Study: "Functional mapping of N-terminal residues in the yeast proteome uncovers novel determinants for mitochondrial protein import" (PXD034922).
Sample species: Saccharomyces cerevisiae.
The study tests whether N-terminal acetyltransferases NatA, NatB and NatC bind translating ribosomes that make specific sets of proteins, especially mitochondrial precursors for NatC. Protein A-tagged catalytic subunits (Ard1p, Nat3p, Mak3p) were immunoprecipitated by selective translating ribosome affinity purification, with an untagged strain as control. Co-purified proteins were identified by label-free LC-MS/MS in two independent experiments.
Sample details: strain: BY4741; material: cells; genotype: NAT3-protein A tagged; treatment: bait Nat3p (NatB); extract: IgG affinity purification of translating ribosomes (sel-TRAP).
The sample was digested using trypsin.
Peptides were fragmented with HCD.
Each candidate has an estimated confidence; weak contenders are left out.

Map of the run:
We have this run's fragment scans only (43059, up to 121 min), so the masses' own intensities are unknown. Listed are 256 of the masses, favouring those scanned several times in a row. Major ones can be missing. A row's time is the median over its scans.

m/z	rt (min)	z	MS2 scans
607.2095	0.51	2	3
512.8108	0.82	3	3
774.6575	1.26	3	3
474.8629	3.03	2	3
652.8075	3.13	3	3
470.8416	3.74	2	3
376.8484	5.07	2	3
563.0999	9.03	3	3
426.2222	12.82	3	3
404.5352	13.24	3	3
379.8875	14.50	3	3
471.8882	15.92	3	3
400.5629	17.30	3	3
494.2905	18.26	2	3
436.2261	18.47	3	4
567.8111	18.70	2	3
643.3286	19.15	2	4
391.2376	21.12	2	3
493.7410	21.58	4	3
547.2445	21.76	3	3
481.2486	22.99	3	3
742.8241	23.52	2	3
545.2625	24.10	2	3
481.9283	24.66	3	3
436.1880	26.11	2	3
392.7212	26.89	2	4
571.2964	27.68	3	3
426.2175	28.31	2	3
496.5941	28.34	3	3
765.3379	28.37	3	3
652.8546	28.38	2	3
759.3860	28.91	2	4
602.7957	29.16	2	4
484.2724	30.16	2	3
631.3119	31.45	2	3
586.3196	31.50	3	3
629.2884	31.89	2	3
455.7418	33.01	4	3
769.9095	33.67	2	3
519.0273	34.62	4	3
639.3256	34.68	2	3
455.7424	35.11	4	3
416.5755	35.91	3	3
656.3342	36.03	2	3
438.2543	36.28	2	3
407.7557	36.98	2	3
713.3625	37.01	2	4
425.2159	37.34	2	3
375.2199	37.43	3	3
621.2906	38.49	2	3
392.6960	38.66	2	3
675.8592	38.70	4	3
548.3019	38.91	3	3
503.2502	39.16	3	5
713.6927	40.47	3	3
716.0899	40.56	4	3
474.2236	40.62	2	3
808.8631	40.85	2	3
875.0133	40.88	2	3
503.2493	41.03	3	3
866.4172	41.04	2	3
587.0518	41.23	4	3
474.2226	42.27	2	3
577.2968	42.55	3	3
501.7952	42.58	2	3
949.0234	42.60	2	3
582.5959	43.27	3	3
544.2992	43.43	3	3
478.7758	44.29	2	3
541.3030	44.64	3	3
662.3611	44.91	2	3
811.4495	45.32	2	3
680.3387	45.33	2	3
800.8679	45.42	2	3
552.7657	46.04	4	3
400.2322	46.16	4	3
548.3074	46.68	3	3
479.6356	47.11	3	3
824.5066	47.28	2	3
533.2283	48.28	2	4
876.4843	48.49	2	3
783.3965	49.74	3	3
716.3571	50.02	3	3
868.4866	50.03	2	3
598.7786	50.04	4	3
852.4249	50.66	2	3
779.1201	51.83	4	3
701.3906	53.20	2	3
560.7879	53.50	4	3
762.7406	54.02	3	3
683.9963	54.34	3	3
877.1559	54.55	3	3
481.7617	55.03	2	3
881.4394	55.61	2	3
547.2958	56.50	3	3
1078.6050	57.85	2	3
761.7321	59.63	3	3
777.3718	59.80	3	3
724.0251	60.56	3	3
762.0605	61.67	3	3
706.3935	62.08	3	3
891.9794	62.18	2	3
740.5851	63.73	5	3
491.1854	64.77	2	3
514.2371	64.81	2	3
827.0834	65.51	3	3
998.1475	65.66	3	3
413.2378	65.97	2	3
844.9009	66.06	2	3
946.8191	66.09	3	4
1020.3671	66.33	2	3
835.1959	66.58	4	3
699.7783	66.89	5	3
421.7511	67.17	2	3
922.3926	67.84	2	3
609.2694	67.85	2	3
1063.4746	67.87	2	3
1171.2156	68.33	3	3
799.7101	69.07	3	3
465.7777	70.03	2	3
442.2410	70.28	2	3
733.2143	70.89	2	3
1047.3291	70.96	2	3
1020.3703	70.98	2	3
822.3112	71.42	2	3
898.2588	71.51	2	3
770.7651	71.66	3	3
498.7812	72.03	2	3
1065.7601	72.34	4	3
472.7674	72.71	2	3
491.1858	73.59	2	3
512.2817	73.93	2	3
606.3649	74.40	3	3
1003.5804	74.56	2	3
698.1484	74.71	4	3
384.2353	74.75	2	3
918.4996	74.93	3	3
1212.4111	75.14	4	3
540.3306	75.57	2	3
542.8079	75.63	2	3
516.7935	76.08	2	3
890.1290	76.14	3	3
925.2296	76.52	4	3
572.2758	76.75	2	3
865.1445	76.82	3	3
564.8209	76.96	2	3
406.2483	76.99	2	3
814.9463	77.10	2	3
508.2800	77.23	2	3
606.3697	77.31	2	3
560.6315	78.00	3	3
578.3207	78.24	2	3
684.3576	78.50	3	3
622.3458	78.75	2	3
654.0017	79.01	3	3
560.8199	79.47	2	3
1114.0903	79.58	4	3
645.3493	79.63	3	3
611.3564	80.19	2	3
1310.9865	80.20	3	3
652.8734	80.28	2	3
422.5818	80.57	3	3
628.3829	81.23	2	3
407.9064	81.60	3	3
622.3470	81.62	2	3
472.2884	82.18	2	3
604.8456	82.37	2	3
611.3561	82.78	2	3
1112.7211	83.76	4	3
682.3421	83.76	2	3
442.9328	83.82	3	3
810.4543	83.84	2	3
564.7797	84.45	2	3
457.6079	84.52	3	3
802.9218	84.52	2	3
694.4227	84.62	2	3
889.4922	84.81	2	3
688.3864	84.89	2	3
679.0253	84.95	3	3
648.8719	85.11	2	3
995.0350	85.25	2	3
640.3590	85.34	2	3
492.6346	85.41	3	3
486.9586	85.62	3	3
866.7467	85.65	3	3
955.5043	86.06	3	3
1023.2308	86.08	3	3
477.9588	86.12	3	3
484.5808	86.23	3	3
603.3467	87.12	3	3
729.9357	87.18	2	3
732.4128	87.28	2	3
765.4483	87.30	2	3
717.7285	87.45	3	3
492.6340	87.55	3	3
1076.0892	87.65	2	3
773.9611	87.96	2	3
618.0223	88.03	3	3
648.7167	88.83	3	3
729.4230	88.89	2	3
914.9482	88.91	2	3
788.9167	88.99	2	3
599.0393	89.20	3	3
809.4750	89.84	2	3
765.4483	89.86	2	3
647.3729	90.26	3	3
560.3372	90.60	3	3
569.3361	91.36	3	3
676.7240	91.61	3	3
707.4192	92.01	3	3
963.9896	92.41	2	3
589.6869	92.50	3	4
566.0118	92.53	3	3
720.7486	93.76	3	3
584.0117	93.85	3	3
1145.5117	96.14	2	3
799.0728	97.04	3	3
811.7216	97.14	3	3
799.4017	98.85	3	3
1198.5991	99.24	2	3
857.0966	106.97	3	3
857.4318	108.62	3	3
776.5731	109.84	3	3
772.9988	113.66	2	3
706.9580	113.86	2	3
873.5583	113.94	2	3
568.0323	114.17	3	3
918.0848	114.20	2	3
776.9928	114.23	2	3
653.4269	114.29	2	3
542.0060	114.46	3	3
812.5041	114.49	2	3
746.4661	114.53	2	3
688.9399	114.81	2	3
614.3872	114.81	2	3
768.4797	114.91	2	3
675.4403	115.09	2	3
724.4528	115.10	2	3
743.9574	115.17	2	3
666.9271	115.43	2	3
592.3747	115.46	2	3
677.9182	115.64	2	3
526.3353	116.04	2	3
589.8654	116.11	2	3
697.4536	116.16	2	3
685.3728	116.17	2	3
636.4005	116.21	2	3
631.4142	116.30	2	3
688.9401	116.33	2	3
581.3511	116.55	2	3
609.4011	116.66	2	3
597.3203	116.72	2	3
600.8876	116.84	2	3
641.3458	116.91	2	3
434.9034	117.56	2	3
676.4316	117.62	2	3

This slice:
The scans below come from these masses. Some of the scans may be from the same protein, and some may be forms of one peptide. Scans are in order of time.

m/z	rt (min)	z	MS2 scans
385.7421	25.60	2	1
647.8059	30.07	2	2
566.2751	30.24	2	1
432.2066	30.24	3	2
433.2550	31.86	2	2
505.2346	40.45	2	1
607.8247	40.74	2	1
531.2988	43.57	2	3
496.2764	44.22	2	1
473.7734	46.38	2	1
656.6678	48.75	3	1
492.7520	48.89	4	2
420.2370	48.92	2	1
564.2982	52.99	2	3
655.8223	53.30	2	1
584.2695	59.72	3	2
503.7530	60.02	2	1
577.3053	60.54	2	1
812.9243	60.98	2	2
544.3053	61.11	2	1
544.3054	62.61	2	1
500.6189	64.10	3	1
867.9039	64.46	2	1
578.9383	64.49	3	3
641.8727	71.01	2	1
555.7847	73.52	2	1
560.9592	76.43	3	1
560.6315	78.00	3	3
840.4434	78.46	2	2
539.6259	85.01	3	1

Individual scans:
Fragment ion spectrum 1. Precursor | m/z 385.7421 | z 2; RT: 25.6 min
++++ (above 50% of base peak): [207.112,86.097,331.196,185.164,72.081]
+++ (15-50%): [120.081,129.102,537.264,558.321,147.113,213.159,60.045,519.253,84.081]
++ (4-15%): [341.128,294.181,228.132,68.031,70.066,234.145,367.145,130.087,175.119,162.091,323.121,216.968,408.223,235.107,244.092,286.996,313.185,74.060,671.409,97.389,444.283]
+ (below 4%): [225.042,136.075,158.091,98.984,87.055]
Fragment matches: 147.113 (y1 +K), 234.145 (y2 +S), 331.196 (y3 +P), 444.283 (y4 +L), 558.321 (y5 +N), 671.409 (y6 +I), 213.159 (b2 +VI), 129.102 (y1-H2O), 130.087 (y1-NH3), 313.185 (y3-H2O), 185.164 (a2), 228.132 (internal IN), 60.045 (imm. S), 70.066 (imm. P), 72.081 (imm. V), 84.081 (imm. K-NH3), 86.097 (imm. L/I), 87.055 (imm. N)
Candidate: VINLPSK, 99%
Protein: Polyadenylation factor subunit 2 (PFS2, P42841)

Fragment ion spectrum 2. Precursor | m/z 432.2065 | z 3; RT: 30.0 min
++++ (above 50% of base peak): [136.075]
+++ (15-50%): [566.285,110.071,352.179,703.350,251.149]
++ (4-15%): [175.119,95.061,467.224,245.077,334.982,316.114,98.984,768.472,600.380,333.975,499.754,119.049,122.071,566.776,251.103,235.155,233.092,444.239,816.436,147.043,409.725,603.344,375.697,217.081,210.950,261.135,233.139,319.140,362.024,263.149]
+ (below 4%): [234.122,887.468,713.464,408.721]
Fragment matches: 175.119 (y1 +R), 467.224 (y3 +YE), 703.350 (y5 +HV), 352.179 (y5++), 816.436 (y6 +L), 408.721 (y6++), 887.468 (y7 +A), 444.239 (y7++), 499.754 (y8-H2O++), 251.103 (a2), 217.081 (internal DE-CO), 245.077 (internal DE), 251.149 (internal LH), 316.114 (internal DEA), 110.071 (imm. H), 136.075 (imm. Y)
Candidate: YDEALHVYER, 99%
Protein: N-terminal acetyltransferase B complex subunit MDM20 (MDM20, Q12387)

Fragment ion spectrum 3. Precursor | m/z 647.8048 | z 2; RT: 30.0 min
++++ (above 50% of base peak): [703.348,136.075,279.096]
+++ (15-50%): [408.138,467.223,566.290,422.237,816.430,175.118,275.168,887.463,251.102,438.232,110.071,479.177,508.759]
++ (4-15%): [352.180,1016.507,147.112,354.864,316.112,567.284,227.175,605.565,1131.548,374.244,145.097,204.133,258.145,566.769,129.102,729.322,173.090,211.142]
Same neutral mass as scan 2, at another charge and at about the same time. Shared peaks include scan 2's y1, y3, y5, y5++, y6 and y7.
Fragment matches: 175.118 (y1 +R), 467.223 (y3 +YE), 566.290 (y4 +V), 703.348 (y5 +H), 352.180 (y5++), 816.430 (y6 +L), 887.463 (y7 +A), 1016.507 (y8 +E), 508.759 (y8++), 1131.548 (y9 +D), 279.096 (b2 +YD), 408.138 (b3 +E), 479.177 (b4 +A), 729.322 (b6 +LH), 251.102 (a2), 316.112 (internal DEA), 110.071 (imm. H), 136.075 (imm. Y)
Candidate: YDEALHVYER, 99%
Protein: N-terminal acetyltransferase B complex subunit MDM20 (MDM20, Q12387)

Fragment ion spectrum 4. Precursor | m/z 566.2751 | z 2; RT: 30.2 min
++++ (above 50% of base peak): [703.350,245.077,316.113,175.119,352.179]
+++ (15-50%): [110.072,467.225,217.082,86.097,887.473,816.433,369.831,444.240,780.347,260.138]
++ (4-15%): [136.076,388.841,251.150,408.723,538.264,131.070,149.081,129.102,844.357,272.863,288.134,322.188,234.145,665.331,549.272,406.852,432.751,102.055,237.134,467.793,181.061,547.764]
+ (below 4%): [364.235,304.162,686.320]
Compared with scan 3, the neutral mass is about 163.06 Da lighter. The peaks in common include scan 3's y1, y3, y5, y5++, y6 and y7. Shifted by that mass: that scan's b3 to 245.077 (b2 here), b4 to 316.113 (b3 here).
Fragment matches: 175.119 (y1 +R), 304.162 (y2 +E), 467.225 (y3 +Y), 703.350 (y5 +HV), 352.179 (y5++), 816.433 (y6 +L), 408.723 (y6++), 887.473 (y7 +A), 444.240 (y7++), 245.077 (b2 +DE), 316.113 (b3 +A), 665.331 (b6 +LHV), 686.320 (y5-NH3), 217.082 (a2), 237.134 (internal HV), 251.150 (internal LH), 322.188 (internal ALH), 86.097 (imm. L/I), 102.055 (imm. E), 110.072 (imm. H), 136.076 (imm. Y)
Candidate: DEALHVYER, 99%
Protein: N-terminal acetyltransferase B complex subunit MDM20 (MDM20, Q12387)

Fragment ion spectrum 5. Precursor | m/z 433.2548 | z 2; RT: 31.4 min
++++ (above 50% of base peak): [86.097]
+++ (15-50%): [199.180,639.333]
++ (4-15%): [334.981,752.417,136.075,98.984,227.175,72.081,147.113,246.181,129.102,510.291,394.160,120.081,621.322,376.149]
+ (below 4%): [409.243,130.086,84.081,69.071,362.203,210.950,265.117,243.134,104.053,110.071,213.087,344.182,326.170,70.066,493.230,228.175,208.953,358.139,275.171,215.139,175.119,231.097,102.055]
Fragment matches: 147.113 (y1 +K), 246.181 (y2 +V), 409.243 (y3 +Y), 510.291 (y4 +T), 639.333 (y5 +E), 752.417 (y6 +L), 227.175 (b2 +IL), 129.102 (y1-H2O), 130.086 (y1-NH3), 621.322 (y5-H2O), 199.180 (a2), 213.087 (internal ET-H2O), 215.139 (internal LE-CO), 231.097 (internal ET), 243.134 (internal LE), 265.117 (internal TY), 326.170 (internal LET-H2O), 344.182 (internal LET), 376.149 (internal ETY-H2O), 394.160 (internal ETY), 493.230 (internal ETYV), 72.081 (imm. V), 84.081 (imm. K-NH3), 86.097 (imm. L/I), 102.055 (imm. E), 136.075 (imm. Y), 228.175 (b2 M+1)
Candidate: ILETYVK, 99%
Protein: N-terminal acetyltransferase B complex subunit MDM20 (MDM20, Q12387)

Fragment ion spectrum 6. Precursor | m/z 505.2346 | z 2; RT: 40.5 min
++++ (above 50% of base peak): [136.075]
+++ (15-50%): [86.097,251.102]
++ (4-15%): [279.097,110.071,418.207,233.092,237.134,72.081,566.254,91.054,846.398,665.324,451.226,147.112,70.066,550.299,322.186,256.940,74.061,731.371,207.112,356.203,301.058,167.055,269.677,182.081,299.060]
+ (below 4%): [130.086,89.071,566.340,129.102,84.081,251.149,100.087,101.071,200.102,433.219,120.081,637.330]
Relative to scan 3, this peptide measures about 285.14 Da lighter. Recurring here: scan 3's b2. Moved by the same mass: that scan's y3 to 182.081 (y1 here), y5 to 418.207 (y3 here), y8 to 731.371 (y6 here), y9 to 846.398 (y7 here).
Fragment matches: 182.081 (y1 +Y), 418.207 (y3 +HV), 731.371 (y6 +EAL), 846.398 (y7 +D), 279.097 (b2 +YD), 251.102 (a2), 237.134 (internal HV), 251.149 (internal LH), 322.186 (internal ALH), 451.226 (internal EALH), 72.081 (imm. V), 86.097 (imm. L/I), 110.071 (imm. H), 136.075 (imm. Y)
Candidate: YDEALHVY, 95%
Protein: N-terminal acetyltransferase B complex subunit MDM20 (MDM20, Q12387)

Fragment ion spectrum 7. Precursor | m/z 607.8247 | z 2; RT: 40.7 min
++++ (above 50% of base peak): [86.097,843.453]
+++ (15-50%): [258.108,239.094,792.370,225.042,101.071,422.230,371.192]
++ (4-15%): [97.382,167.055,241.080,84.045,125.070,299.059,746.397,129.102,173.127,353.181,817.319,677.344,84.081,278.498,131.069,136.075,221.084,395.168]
Fragment matches: 746.397 (y7), 843.453 (y8 +P), 422.230 (y8++), 258.108 (b2 +QE), 371.192 (b3 +I), 129.102 (y1-H2O), 241.080 (b2-NH3), 353.181 (b3-H2O), 101.071 (a1), 84.045 (imm. E-H2O), 84.081 (imm. K-NH3), 86.097 (imm. L/I)
Candidate: QEIPGIDSNIK via the M+1 peak, 70%
Protein: Polyadenylation factor subunit 2 (PFS2, P42841), if the peptide is right

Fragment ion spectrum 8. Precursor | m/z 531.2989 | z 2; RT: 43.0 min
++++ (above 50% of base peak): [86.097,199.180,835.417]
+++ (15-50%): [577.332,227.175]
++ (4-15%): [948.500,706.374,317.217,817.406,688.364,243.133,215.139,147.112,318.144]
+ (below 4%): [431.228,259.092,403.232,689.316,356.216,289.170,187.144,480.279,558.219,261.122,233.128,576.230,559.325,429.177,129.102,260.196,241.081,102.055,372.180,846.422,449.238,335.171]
Fragment matches: 147.112 (y1 +K), 260.196 (y2 +L), 317.217 (y3 +G), 480.279 (y4 +Y), 577.332 (y5 +P), 289.170 (y5++), 706.374 (y6 +E), 835.417 (y7 +E), 948.500 (y8 +L), 227.175 (b2 +LL), 356.216 (b3 +E), 129.102 (y1-H2O), 688.364 (y6-H2O), 817.406 (y7-H2O), 199.180 (a2), 215.139 (internal LE-CO), 233.128 (internal PY-CO), 241.081 (internal EE-H2O), 243.133 (internal LE), 259.092 (internal EE), 261.122 (internal PY), 318.144 (internal PYG), 431.228 (internal PYGL), 86.097 (imm. L/I), 102.055 (imm. E)
Candidate: LLEEPYGLK, 99%
Protein: N-terminal acetyltransferase B complex subunit MDM20 (MDM20, Q12387)

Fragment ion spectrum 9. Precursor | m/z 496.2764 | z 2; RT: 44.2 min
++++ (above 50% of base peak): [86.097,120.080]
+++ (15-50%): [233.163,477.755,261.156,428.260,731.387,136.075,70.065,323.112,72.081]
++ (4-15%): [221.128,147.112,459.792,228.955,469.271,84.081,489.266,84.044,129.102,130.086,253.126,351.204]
Fragment matches: 147.112 (y1 +K), 489.266 (y4 +EVN), 261.156 (b2 +FL), 731.387 (b6), 129.102 (y1-H2O), 130.086 (y1-NH3), 233.163 (a2), 72.081 (imm. V), 84.044 (imm. E-H2O), 84.081 (imm. K-NH3), 86.097 (imm. L/I), 120.080 (imm. F)
Candidate: FLLEEVNK, 98%
Protein: Membrane-anchored lipid-binding protein SIP3 (SIP3, P38717)

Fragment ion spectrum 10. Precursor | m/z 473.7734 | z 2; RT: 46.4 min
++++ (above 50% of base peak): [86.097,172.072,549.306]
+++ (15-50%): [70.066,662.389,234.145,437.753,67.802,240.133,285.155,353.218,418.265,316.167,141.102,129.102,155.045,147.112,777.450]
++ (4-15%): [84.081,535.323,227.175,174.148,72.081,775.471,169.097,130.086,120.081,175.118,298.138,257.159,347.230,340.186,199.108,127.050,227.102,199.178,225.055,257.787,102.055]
Fragment matches: 147.112 (y1 +K), 234.145 (y2 +S), 347.230 (y3 +I), 418.265 (y4 +A), 549.306 (y5 +M), 662.389 (y6 +L), 775.471 (y7 +L), 172.072 (b2 +GN), 285.155 (b3 +L), 129.102 (y1-H2O), 130.086 (y1-NH3), 155.045 (b2-NH3), 257.159 (a3), 199.178 (internal LL-CO), 227.175 (internal LL), 316.167 (internal LMA), 84.081 (imm. K-NH3), 86.097 (imm. L/I)
Candidate: GNLLMAISK, 99%
Protein: Polyadenylation factor subunit 2 (PFS2, P42841)

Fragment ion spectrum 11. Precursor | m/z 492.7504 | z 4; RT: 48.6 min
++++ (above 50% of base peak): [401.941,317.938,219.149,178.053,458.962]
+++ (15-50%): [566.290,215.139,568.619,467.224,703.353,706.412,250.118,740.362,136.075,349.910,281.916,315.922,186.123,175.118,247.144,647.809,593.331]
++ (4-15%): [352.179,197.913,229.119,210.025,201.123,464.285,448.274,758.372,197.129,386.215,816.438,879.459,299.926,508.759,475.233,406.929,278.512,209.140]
Compared with scan 2, the neutral mass is about 673.37 Da heavier. Recurring here: scan 2's y1, y3, y5, y5++ and y6.
Fragment matches: 175.118 (y1 +R), 467.224 (y3 +YE), 566.290 (y4 +V), 703.353 (y5 +H), 352.179 (y5++), 816.438 (y6 +L), 508.759 (y8++ +EA), 647.809 (y10++ +YD), 740.362 (y12++ +GK), 247.144 (b2 +FV), 219.149 (a2), 136.075 (imm. Y)
Candidate: FVELGKYDEALHVYER, 99%
Protein: N-terminal acetyltransferase B complex subunit MDM20 (MDM20, Q12387)

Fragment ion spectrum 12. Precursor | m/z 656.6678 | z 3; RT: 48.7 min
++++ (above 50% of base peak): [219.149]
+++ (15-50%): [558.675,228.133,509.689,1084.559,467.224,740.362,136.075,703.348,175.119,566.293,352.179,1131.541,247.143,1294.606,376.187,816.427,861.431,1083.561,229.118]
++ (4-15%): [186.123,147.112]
Same neutral mass as scan 11, in a different charge state and at about the same time. The peaks in common include that scan's b2, y1, y3, y4, y5, y5++, y6 and y12++.
Fragment matches: 175.119 (y1 +R), 467.224 (y3 +YE), 566.293 (y4 +V), 703.348 (y5 +H), 352.179 (y5++), 816.427 (y6 +L), 1131.541 (y9 +DEA), 1294.606 (y10 +Y), 740.362 (y12++ +GK), 861.431 (y14++ +EL), 247.143 (b2 +FV), 376.187 (b3 +E), 219.149 (a2), 186.123 (internal GK), 229.118 (internal VE), 136.075 (imm. Y)
Candidate: FVELGKYDEALHVYER, 99%
Protein: N-terminal acetyltransferase B complex subunit MDM20 (MDM20, Q12387)

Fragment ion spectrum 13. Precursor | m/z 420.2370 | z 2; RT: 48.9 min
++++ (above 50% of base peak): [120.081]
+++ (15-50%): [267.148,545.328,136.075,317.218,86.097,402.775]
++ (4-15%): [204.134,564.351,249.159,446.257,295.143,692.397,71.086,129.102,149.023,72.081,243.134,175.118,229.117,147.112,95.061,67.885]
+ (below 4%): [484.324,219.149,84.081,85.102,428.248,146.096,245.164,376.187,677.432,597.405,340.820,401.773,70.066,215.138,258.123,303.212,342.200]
Fragment matches: 147.112 (y1 +K), 204.134 (y2 +G), 317.218 (y3 +L), 446.257 (y4 +E), 545.328 (y5 +V), 692.397 (y6 +F), 295.143 (b2 +FF), 129.102 (y1-H2O), 428.248 (y4-H2O), 267.148 (a2), 215.138 (internal EL-CO), 229.117 (internal VE), 243.134 (internal EL), 342.200 (internal VEL), 376.187 (internal FVE), 72.081 (imm. V), 84.081 (imm. K-NH3), 86.097 (imm. L/I), 120.081 (imm. F)
Candidate: FFVELGK, 99%
Protein: N-terminal acetyltransferase B complex subunit MDM20 (MDM20, Q12387)

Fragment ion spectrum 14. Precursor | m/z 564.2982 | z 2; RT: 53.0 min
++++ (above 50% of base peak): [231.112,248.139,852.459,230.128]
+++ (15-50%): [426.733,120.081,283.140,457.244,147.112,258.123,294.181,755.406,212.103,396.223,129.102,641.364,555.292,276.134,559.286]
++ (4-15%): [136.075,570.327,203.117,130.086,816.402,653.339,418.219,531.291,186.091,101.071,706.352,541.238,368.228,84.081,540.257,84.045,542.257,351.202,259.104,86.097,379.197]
Fragment matches: 147.112 (y1 +K), 294.181 (y2 +F), 457.244 (y3 +Y), 570.327 (y4 +L), 641.364 (y5 +A), 755.406 (y6 +N), 852.459 (y7 +P), 426.733 (y7++), 276.134 (b2 +QF), 129.102 (y1-H2O), 130.086 (y1-NH3), 418.219 (y7-NH3++), 258.123 (b2-H2O), 259.104 (b2-NH3), 540.257 (b5-H2O), 541.238 (b5-NH3), 653.339 (b6-H2O), 816.402 (b7-H2O), 101.071 (a1), 248.139 (a2), 555.292 (parent-H2O++), 212.103 (internal PN), 283.140 (internal PNA), 396.223 (internal PNAL), 559.286 (internal PNALY), 706.352 (internal PNALYF), 84.045 (imm. Q-NH3), 84.081 (imm. K-NH3), 86.097 (imm. L/I), 120.081 (imm. F), 136.075 (imm. Y)
Candidate: QFPNALYFK, 99%
Protein: N-terminal acetyltransferase B complex subunit MDM20 (MDM20, Q12387)

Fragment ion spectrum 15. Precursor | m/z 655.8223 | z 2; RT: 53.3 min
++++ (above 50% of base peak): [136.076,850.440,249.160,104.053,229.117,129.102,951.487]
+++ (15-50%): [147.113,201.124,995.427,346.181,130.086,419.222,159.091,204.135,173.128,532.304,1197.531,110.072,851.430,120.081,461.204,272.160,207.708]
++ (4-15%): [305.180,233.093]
Fragment matches: 147.113 (y1 +K), 204.135 (y2 +G), 305.180 (y3 +T), 419.222 (y4 +N), 532.304 (y5 +L), 850.440 (y8 +GNF), 951.487 (y9 +T), 229.117 (b2 +LD), 461.204 (b4 +MT), 129.102 (y1-H2O), 130.086 (y1-NH3), 201.124 (a2), 233.093 (internal MT), 104.053 (imm. M), 120.081 (imm. F)
Candidate: LDMTGNFLNTGK, 99%
Protein: Membrane-anchored lipid-binding protein SIP3 (SIP3, P38717)

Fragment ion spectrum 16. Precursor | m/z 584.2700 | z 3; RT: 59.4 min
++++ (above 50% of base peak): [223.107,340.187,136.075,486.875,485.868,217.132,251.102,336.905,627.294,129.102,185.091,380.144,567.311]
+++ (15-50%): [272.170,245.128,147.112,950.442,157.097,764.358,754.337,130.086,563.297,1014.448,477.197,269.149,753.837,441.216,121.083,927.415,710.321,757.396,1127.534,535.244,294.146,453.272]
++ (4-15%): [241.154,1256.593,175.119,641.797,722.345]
Fragment matches: 147.112 (y1 +K), 294.146 (y2 +M(ox)), 441.216 (y3 +F), 627.294 (y4 +W), 764.358 (y5 +H), 927.415 (y6 +Y), 1014.448 (y7 +S), 1127.534 (y8 +L), 710.321 (y10++ +YE), 753.837 (y11++ +S), 535.244 (y12+++ +P), 245.128 (b2 +FP), 129.102 (y1-H2O), 130.086 (y1-NH3), 563.297 (y4-CH4SO), 217.132 (a2), 380.144 (internal SYE), 477.197 (internal PSYE), 136.075 (imm. Y), 754.337 (y11++ M+1)
Candidate: FPSYELSYHWFM(ox)K, 99%
Protein: N-terminal acetyltransferase B complex subunit MDM20 (MDM20, Q12387)

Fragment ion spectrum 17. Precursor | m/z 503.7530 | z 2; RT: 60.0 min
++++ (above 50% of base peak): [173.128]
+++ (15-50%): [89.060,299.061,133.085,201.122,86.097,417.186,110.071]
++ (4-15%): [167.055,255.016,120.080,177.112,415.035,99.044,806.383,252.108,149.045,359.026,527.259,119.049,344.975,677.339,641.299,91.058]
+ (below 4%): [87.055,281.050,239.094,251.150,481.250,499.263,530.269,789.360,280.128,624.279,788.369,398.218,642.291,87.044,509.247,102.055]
Fragment matches: 280.128 (y2 +NF), 417.186 (y3 +H), 530.269 (y4 +L), 677.339 (y5 +F), 806.383 (y6 +E), 201.122 (b2 +SL), 788.369 (y6-H2O), 789.360 (y6-NH3), 173.128 (a2), 251.150 (internal LH), 252.108 (internal HN), 398.218 (internal FLH), 527.259 (internal EFLH), 86.097 (imm. L/I), 87.055 (imm. N), 102.055 (imm. E), 110.071 (imm. H), 120.080 (imm. F)
Candidate: SLEFLHNF, 99%
Protein: N-terminal acetyltransferase B complex subunit MDM20 (MDM20, Q12387)

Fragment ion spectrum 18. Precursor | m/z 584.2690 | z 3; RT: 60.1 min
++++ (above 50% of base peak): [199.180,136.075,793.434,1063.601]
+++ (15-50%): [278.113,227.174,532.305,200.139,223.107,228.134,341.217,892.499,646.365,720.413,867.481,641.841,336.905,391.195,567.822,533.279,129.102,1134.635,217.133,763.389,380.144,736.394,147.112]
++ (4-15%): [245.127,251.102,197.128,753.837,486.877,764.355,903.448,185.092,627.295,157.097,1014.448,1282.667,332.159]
Same precursor as scan 16. Recurring here: scan 16's b2, y1, y4, y5, y7 and y11++.
Fragment matches: 147.112 (y1 +K), 627.295 (y4 +WFM(ox)), 764.355 (y5 +H), 1014.448 (y7 +SY), 753.837 (y11++), 245.127 (b2 +FP), 332.159 (b3 +S), 129.102 (y1-H2O), 217.133 (a2), 136.075 (imm. Y)
Candidate: FPSYELSYHWFM(ox)K, 98%
Protein: N-terminal acetyltransferase B complex subunit MDM20 (MDM20, Q12387)
Another precursor seems to contribute: LLNLYAPVFHPTPLR (3+, m/z 584.34): 227.174 (b2), 341.217 (b3), 720.413 (y6), 867.481 (y7), 1063.601 (y9), 1134.635 (y10)

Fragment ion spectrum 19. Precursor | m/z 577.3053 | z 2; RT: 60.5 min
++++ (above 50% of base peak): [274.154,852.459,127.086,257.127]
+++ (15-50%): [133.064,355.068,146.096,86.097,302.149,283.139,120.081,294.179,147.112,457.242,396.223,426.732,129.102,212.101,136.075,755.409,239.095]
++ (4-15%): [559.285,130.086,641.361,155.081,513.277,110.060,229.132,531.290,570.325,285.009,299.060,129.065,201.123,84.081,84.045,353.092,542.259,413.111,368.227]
Relative to scan 14, the neutral mass is about 26.01 Da heavier. Shared peaks include scan 14's y1, y2, y3, y4, y5, y6, y7 and y7++. Moved by the same mass: scan 14's b2 to 302.149.
Fragment matches: 147.112 (y1 +K), 294.179 (y2 +F), 457.242 (y3 +Y), 570.325 (y4 +L), 641.361 (y5 +A), 755.409 (y6 +N), 852.459 (y7 +P), 426.732 (y7++), 155.081 (b1 +(+26)-Q), 302.149 (b2 +F), 129.102 (y1-H2O), 130.086 (y1-NH3), 127.086 (a1), 274.154 (a2), 212.101 (internal PN), 283.139 (internal PNA), 396.223 (internal PNAL), 559.285 (internal PNALY), 84.045 (imm. Q-NH3), 84.081 (imm. K-NH3), 86.097 (imm. L/I), 120.081 (imm. F), 136.075 (imm. Y)
Candidate: (+26)-QFPNALYFK, 85%
Protein: N-terminal acetyltransferase B complex subunit MDM20 (MDM20, Q12387)

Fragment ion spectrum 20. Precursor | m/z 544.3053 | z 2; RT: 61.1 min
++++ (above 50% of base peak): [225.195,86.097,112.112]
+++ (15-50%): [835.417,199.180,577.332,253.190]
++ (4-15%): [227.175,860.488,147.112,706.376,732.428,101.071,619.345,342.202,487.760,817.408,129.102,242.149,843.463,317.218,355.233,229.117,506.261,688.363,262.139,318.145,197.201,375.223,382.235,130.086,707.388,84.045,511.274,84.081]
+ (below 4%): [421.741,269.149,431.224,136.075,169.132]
Relative to scan 8, this peptide measures about 26.01 Da heavier. The peaks in common include scan 8's y1, y3, y5, y6 and y7. Moved by the same mass: that scan's b2 to 253.190, b3 to 382.235.
Fragment matches: 147.112 (y1 +K), 317.218 (y3 +GL), 577.332 (y5 +PY), 706.376 (y6 +E), 835.417 (y7 +E), 253.190 (b2 +(+26)-LL), 382.235 (b3 +E), 511.274 (b4 +E), 129.102 (y1-H2O), 130.086 (y1-NH3), 688.363 (y6-H2O), 817.408 (y7-H2O), 112.112 (a1), 225.195 (a2), 318.145 (internal PYG), 84.045 (imm. E-H2O), 84.081 (imm. K-NH3), 86.097 (imm. L/I), 136.075 (imm. Y)
Candidate: (+26)-LLEEPYGLK, 75%
Protein: N-terminal acetyltransferase B complex subunit MDM20 (MDM20, Q12387), if the peptide is right

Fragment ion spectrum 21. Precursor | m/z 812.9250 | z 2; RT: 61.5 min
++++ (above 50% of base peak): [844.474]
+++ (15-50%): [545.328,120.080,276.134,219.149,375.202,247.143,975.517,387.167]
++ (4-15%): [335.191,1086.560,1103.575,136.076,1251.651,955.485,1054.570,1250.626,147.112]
Fragment matches: 147.112 (y1 +K), 335.191 (y3 +ST), 545.328 (y5 +PI), 844.474 (y8 +PTT), 975.517 (y9 +M), 1103.575 (y10 +Q), 247.143 (b2 +VF), 375.202 (b3 +Q), 219.149 (a2), 276.134 (internal FQ), 120.080 (imm. F)
Candidate: VFQFQMPTTPISTK, 99%
Protein: Membrane-anchored lipid-binding protein SIP3 (SIP3, P38717)

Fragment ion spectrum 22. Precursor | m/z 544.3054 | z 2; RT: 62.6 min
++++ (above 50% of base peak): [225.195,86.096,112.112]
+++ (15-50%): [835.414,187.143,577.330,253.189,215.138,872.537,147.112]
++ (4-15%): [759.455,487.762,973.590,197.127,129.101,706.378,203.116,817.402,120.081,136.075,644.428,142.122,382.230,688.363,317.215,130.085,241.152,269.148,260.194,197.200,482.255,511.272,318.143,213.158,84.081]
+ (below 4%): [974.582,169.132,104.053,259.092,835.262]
Compared with scan 8, the neutral mass is about 26.01 Da heavier. Shared peaks include that scan's y1, y2, y3, y5, y6 and y7. Shifted by that mass: that scan's b2 to 253.189, b3 to 382.230.
Fragment matches: 147.112 (y1 +K), 260.194 (y2 +L), 317.215 (y3 +G), 577.330 (y5 +PY), 706.378 (y6 +E), 835.414 (y7 +E), 253.189 (b2 +(+26)-LL), 382.230 (b3 +E), 511.272 (b4 +E), 129.101 (y1-H2O), 130.085 (y1-NH3), 688.363 (y6-H2O), 817.402 (y7-H2O), 112.112 (a1), 225.195 (a2), 259.092 (internal EE), 318.143 (internal PYG), 84.081 (imm. K-NH3), 86.096 (imm. L/I), 136.075 (imm. Y)
Candidate: (+26)-LLEEPYGLK, 80%
Protein: N-terminal acetyltransferase B complex subunit MDM20 (MDM20, Q12387), if the peptide is right

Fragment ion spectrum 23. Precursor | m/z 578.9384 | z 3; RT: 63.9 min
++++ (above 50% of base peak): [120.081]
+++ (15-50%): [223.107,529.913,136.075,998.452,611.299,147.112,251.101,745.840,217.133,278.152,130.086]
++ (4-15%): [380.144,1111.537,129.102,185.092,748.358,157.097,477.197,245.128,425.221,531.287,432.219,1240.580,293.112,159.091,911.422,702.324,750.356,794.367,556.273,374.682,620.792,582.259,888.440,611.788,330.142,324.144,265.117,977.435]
Relative to scan 18, the neutral mass is about 15.99 Da lighter. Shared peaks include that scan's b2 and y1. Shifted by that mass, divided by the ion's charge: scan 18's y4 to 611.299, y5 to 748.358, y7 to 998.452, y11++ to 745.840.
Fragment matches: 147.112 (y1 +K), 278.152 (y2 +M), 425.221 (y3 +F), 611.299 (y4 +W), 748.358 (y5 +H), 374.682 (y5++), 911.422 (y6 +Y), 998.452 (y7 +S), 1111.537 (y8 +L), 556.273 (y8++), 1240.580 (y9 +E), 620.792 (y9++), 702.324 (y10++ +Y), 745.840 (y11++ +S), 794.367 (y12++ +P), 529.913 (y12+++), 245.128 (b2 +FP), 129.102 (y1-H2O), 130.086 (y1-NH3), 611.788 (y9-H2O++), 217.133 (a2), 157.097 (internal PS-CO), 185.092 (internal PS), 223.107 (internal SY-CO), 251.101 (internal SY), 265.117 (internal YE-CO), 293.112 (internal YE), 324.144 (internal HW), 380.144 (internal SYE), 477.197 (internal PSYE), 120.081 (imm. F), 136.075 (imm. Y), 159.091 (imm. W)
Candidate: FPSYELSYHWFMK, 99%
Protein: N-terminal acetyltransferase B complex subunit MDM20 (MDM20, Q12387)

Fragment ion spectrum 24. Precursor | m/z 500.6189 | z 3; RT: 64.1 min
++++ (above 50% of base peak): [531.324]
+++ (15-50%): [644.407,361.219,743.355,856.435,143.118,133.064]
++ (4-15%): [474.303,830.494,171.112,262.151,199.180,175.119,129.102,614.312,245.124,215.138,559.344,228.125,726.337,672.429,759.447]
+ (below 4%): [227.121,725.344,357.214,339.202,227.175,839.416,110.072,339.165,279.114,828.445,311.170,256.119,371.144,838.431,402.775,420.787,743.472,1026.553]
Fragment matches: 175.119 (y1 +R), 262.151 (y2 +S), 361.219 (y3 +V), 474.303 (y4 +L), 531.324 (y5 +G), 644.407 (y6 +L), 357.214 (b3 +DKI), 614.312 (b5 +QE), 743.355 (b6 +E), 856.435 (b7 +I), 1026.553 (b9 +LG), 245.124 (y2-NH3), 339.202 (b3-H2O), 725.344 (b6-H2O), 726.337 (b6-NH3), 838.431 (b7-H2O), 839.416 (b7-NH3), 828.445 (a7), 143.118 (internal LG-CO), 171.112 (internal LG), 199.180 (internal IL-CO), 227.175 (internal IL)
Candidate: DKIQEEILGLVSR, 99%
Protein: N-terminal acetyltransferase B complex subunit MDM20 (MDM20, Q12387)

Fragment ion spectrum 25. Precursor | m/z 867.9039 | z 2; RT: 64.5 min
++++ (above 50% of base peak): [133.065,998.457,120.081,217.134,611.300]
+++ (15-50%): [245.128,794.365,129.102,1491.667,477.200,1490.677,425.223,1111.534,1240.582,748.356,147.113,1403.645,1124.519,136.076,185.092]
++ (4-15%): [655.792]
Same neutral mass as scan 23, at another charge. The peaks in common include that scan's y1, y3, y4, y5, y7, y8, y9 and y12++.
Fragment matches: 147.113 (y1 +K), 425.223 (y3 +FM), 611.300 (y4 +W), 748.356 (y5 +H), 998.457 (y7 +SY), 1111.534 (y8 +L), 1240.582 (y9 +E), 1403.645 (y10 +Y), 1490.677 (y11 +S), 794.365 (y12++ +P), 245.128 (b2 +FP), 1124.519 (b9), 655.792 (b10++ +W), 129.102 (y1-H2O), 217.134 (a2), 185.092 (internal PS), 477.200 (internal PSYE), 120.081 (imm. F), 136.076 (imm. Y)
Candidate: FPSYELSYHWFMK, 99%
Protein: N-terminal acetyltransferase B complex subunit MDM20 (MDM20, Q12387)

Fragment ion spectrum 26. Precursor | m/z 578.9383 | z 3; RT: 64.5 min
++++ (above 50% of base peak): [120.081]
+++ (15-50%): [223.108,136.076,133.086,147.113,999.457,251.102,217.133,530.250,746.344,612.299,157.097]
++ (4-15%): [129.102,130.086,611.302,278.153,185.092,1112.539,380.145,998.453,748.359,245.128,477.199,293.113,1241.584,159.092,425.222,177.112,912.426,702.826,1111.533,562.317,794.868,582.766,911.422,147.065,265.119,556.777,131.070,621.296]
Same neutral mass as scan 25, at another charge and at about the same time. Recurring here: that scan's b2, y1, y3, y4, y5, y7 and y8.
Fragment matches: 147.113 (y1 +K), 278.153 (y2 +M), 425.222 (y3 +F), 611.302 (y4 +W), 748.359 (y5 +H), 911.422 (y6 +Y), 998.453 (y7 +S), 1111.533 (y8 +L), 245.128 (b2 +FP), 129.102 (y1-H2O), 130.086 (y1-NH3), 217.133 (a2), 157.097 (internal PS-CO), 185.092 (internal PS), 223.108 (internal SY-CO), 251.102 (internal SY), 265.119 (internal YE-CO), 293.113 (internal YE), 380.145 (internal SYE), 477.199 (internal PSYE), 120.081 (imm. F), 136.076 (imm. Y), 159.092 (imm. W)
Candidate: FPSYELSYHWFMK, 99%
Protein: N-terminal acetyltransferase B complex subunit MDM20 (MDM20, Q12387)

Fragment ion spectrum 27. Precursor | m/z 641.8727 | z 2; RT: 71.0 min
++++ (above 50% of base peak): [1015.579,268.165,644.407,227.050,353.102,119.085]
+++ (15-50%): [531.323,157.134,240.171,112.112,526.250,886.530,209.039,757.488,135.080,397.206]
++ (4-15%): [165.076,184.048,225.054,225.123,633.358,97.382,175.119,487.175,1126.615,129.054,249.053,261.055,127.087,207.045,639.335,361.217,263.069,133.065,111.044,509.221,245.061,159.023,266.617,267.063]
Relative to scan 24, the neutral mass is about 217.10 Da lighter. The peaks in common include that scan's y1, y3, y5 and y6. Shifted by that mass: that scan's b5 to 397.206 (b3 here), b6 to 526.250 (b4 here), b7 to 639.335 (b5 here).
Fragment matches: 175.119 (y1 +R), 361.217 (y3 +VS), 531.323 (y5 +GL), 644.407 (y6 +L), 757.488 (y7 +I), 886.530 (y8 +E), 1015.579 (y9 +E), 268.165 (b2 +(+26)-IQ), 397.206 (b3 +E), 526.250 (b4 +E), 639.335 (b5 +I), 1126.615 (y10-NH3), 509.221 (b4-NH3), 112.112 (a1), 240.171 (a2), 633.358 (parent-NH3++)
Candidate: (+26)-IQEEILGLVSR, 85%
Protein: N-terminal acetyltransferase B complex subunit MDM20 (MDM20, Q12387)

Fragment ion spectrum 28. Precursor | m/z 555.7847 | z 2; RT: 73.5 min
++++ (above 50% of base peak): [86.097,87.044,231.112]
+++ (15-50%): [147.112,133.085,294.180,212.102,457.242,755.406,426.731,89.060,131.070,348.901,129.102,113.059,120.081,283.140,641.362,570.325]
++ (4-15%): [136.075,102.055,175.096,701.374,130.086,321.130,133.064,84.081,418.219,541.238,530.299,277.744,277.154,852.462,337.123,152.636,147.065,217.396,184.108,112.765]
Relative to scan 14, the neutral mass is about 17.03 Da lighter. Recurring here: that scan's y1, y2, y3, y4, y5, y6, y7 and y7++.
Fragment matches: 147.112 (y1 +K), 294.180 (y2 +F), 457.242 (y3 +Y), 570.325 (y4 +L), 641.362 (y5 +A), 755.406 (y6 +N), 852.462 (y7 +P), 426.731 (y7++), 541.238 (b5), 129.102 (y1-H2O), 130.086 (y1-NH3), 277.154 (y2-NH3), 418.219 (y7-NH3++), 231.112 (a2), 184.108 (internal PN-CO), 212.102 (internal PN), 283.140 (internal PNA), 84.081 (imm. K-NH3), 86.097 (imm. L/I), 120.081 (imm. F), 136.075 (imm. Y)
Candidate: (pyro)-QFPNALYFK, 99%
Protein: N-terminal acetyltransferase B complex subunit MDM20 (MDM20, Q12387)

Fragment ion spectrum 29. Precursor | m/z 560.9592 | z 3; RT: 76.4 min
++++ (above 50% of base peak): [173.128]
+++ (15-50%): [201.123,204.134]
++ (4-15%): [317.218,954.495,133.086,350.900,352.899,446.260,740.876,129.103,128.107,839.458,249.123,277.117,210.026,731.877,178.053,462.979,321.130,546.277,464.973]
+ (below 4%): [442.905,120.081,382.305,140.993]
Relative to scan 13, the neutral mass is about 841.40 Da heavier. The peaks in common include that scan's y2, y3 and y4.
Fragment matches: 204.134 (y2 +GK), 317.218 (y3 +L), 446.260 (y4 +E), 839.458 (y7 +FFV), 954.495 (y8 +N(deam)), 546.277 (y9++ +H), 740.876 (y12++ +EFL), 201.123 (b2 +SL), 129.103 (y1-H2O), 731.877 (y12-H2O++), 173.128 (a2), 249.123 (internal EF-CO), 277.117 (internal EF), 120.081 (imm. F)
Candidate: SLEFLHN(deam)FFVELGK, 98%
Protein: N-terminal acetyltransferase B complex subunit MDM20 (MDM20, Q12387)

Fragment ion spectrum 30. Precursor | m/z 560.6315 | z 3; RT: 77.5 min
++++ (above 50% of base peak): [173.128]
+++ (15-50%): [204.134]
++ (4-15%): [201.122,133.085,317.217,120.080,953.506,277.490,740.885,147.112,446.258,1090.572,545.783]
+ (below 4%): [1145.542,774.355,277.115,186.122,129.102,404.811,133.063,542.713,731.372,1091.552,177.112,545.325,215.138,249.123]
Compared with scan 29, this peptide measures about 0.98 Da lighter. Recurring here: scan 29's b2, y2, y3 and y4. Moved by the same mass, divided by the ion's charge: that scan's y8 to 953.506, y9++ to 545.783.
Fragment matches: 147.112 (y1 +K), 204.134 (y2 +G), 317.217 (y3 +L), 446.258 (y4 +E), 545.325 (y5 +V), 953.506 (y8 +NFF), 545.783 (y9++ +H), 201.122 (b2 +SL), 129.102 (y1-H2O), 186.122 (y2-H2O), 731.372 (y12-H2O++), 173.128 (a2), 249.123 (internal EF-CO), 277.115 (internal EF), 120.080 (imm. F)
Candidate: SLEFLHNFFVELGK, 99%
Protein: N-terminal acetyltransferase B complex subunit MDM20 (MDM20, Q12387)

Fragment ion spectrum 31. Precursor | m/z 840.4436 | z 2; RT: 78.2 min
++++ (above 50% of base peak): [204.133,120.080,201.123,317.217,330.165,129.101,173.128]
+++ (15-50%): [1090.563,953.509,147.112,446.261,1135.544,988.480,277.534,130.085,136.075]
Same neutral mass as scan 30, in a different charge state. Recurring here: that scan's b2, y1, y2, y3, y4 and y8.
Fragment matches: 147.112 (y1 +K), 204.133 (y2 +G), 317.217 (y3 +L), 446.261 (y4 +E), 953.509 (y8), 1090.563 (y9 +H), 201.123 (b2 +SL), 330.165 (b3 +E), 988.480 (b8), 1135.544 (b9 +F), 129.101 (y1-H2O), 130.085 (y1-NH3), 173.128 (a2), 120.080 (imm. F)
Candidate: SLEFLHNFFVELGK, 99%
Protein: N-terminal acetyltransferase B complex subunit MDM20 (MDM20, Q12387)

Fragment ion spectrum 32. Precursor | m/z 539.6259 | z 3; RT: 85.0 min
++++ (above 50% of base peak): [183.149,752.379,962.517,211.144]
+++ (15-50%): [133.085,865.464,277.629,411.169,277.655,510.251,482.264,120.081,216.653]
Fragment matches: 510.251 (y4), 752.379 (y6 +IE), 865.464 (y7 +L), 962.517 (y8 +P), 411.169 (b4-H2O), 183.149 (internal PL-CO), 211.144 (internal PL), 120.081 (imm. F)
Candidate: EMAPLLPLIESFEK, 90%
Protein: CBK1 kinase activator protein MOB2 (MOB2, P43563)

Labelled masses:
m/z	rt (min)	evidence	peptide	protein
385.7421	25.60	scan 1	VINLPSK	PFS2
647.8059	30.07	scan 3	YDEALHVYER	MDM20
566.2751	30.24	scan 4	DEALHVYER	MDM20
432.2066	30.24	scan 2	YDEALHVYER	MDM20
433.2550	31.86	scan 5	ILETYVK	MDM20
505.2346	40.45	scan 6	YDEALHVY	MDM20
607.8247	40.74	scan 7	QEIPGIDSNIK via the M+1 peak (uncertain)	PFS2, if the peptide is right
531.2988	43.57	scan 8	LLEEPYGLK	MDM20
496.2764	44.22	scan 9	FLLEEVNK	SIP3
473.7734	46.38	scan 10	GNLLMAISK	PFS2
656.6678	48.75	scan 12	FVELGKYDEALHVYER	MDM20
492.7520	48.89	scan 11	FVELGKYDEALHVYER	MDM20
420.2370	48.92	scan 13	FFVELGK	MDM20
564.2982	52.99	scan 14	QFPNALYFK	MDM20
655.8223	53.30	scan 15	LDMTGNFLNTGK	SIP3
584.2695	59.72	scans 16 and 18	FPSYELSYHWFM(ox)K	MDM20
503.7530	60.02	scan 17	SLEFLHNF	MDM20
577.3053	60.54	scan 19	(+26)-QFPNALYFK	MDM20
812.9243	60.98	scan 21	VFQFQMPTTPISTK	SIP3
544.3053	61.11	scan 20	(+26)-LLEEPYGLK (uncertain)	MDM20, if the peptide is right
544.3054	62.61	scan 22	(+26)-LLEEPYGLK (uncertain)	MDM20, if the peptide is right
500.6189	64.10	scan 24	DKIQEEILGLVSR	MDM20
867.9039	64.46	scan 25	FPSYELSYHWFMK	MDM20
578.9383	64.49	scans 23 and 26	FPSYELSYHWFMK	MDM20
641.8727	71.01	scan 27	(+26)-IQEEILGLVSR	MDM20
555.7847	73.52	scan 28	(pyro)-QFPNALYFK	MDM20
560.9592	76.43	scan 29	SLEFLHN(deam)FFVELGK	MDM20
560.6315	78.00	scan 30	SLEFLHNFFVELGK	MDM20
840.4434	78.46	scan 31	SLEFLHNFFVELGK	MDM20
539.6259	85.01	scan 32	EMAPLLPLIESFEK	MOB2

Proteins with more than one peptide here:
- Scans 1 and 10: 2 peptides of Polyadenylation factor subunit 2 (PFS2, P42841). These scans cover residues 77-83 and 274-282 of its 465 residues. Scan 7 may belong here too.
- Scans 2, 3, 4, 5, 6, 8, 11, 12, 13, 14, 16, 17, 18, 19, 23, 24, 25, 26, 27, 28, 29, 30 and 31: 13 peptides of N-terminal acetyltransferase B complex subunit MDM20 (MDM20, Q12387). These scans cover residues 3-15, 31-46, 59-67, 77-100 and 105-117 of its 796 residues. Scans 20 and 22 may belong here too.
- Scans 9, 15 and 21: 3 peptides of Membrane-anchored lipid-binding protein SIP3 (SIP3, P38717). These scans cover residues 492-505, 838-849 and 1185-1192 of its 1229 residues.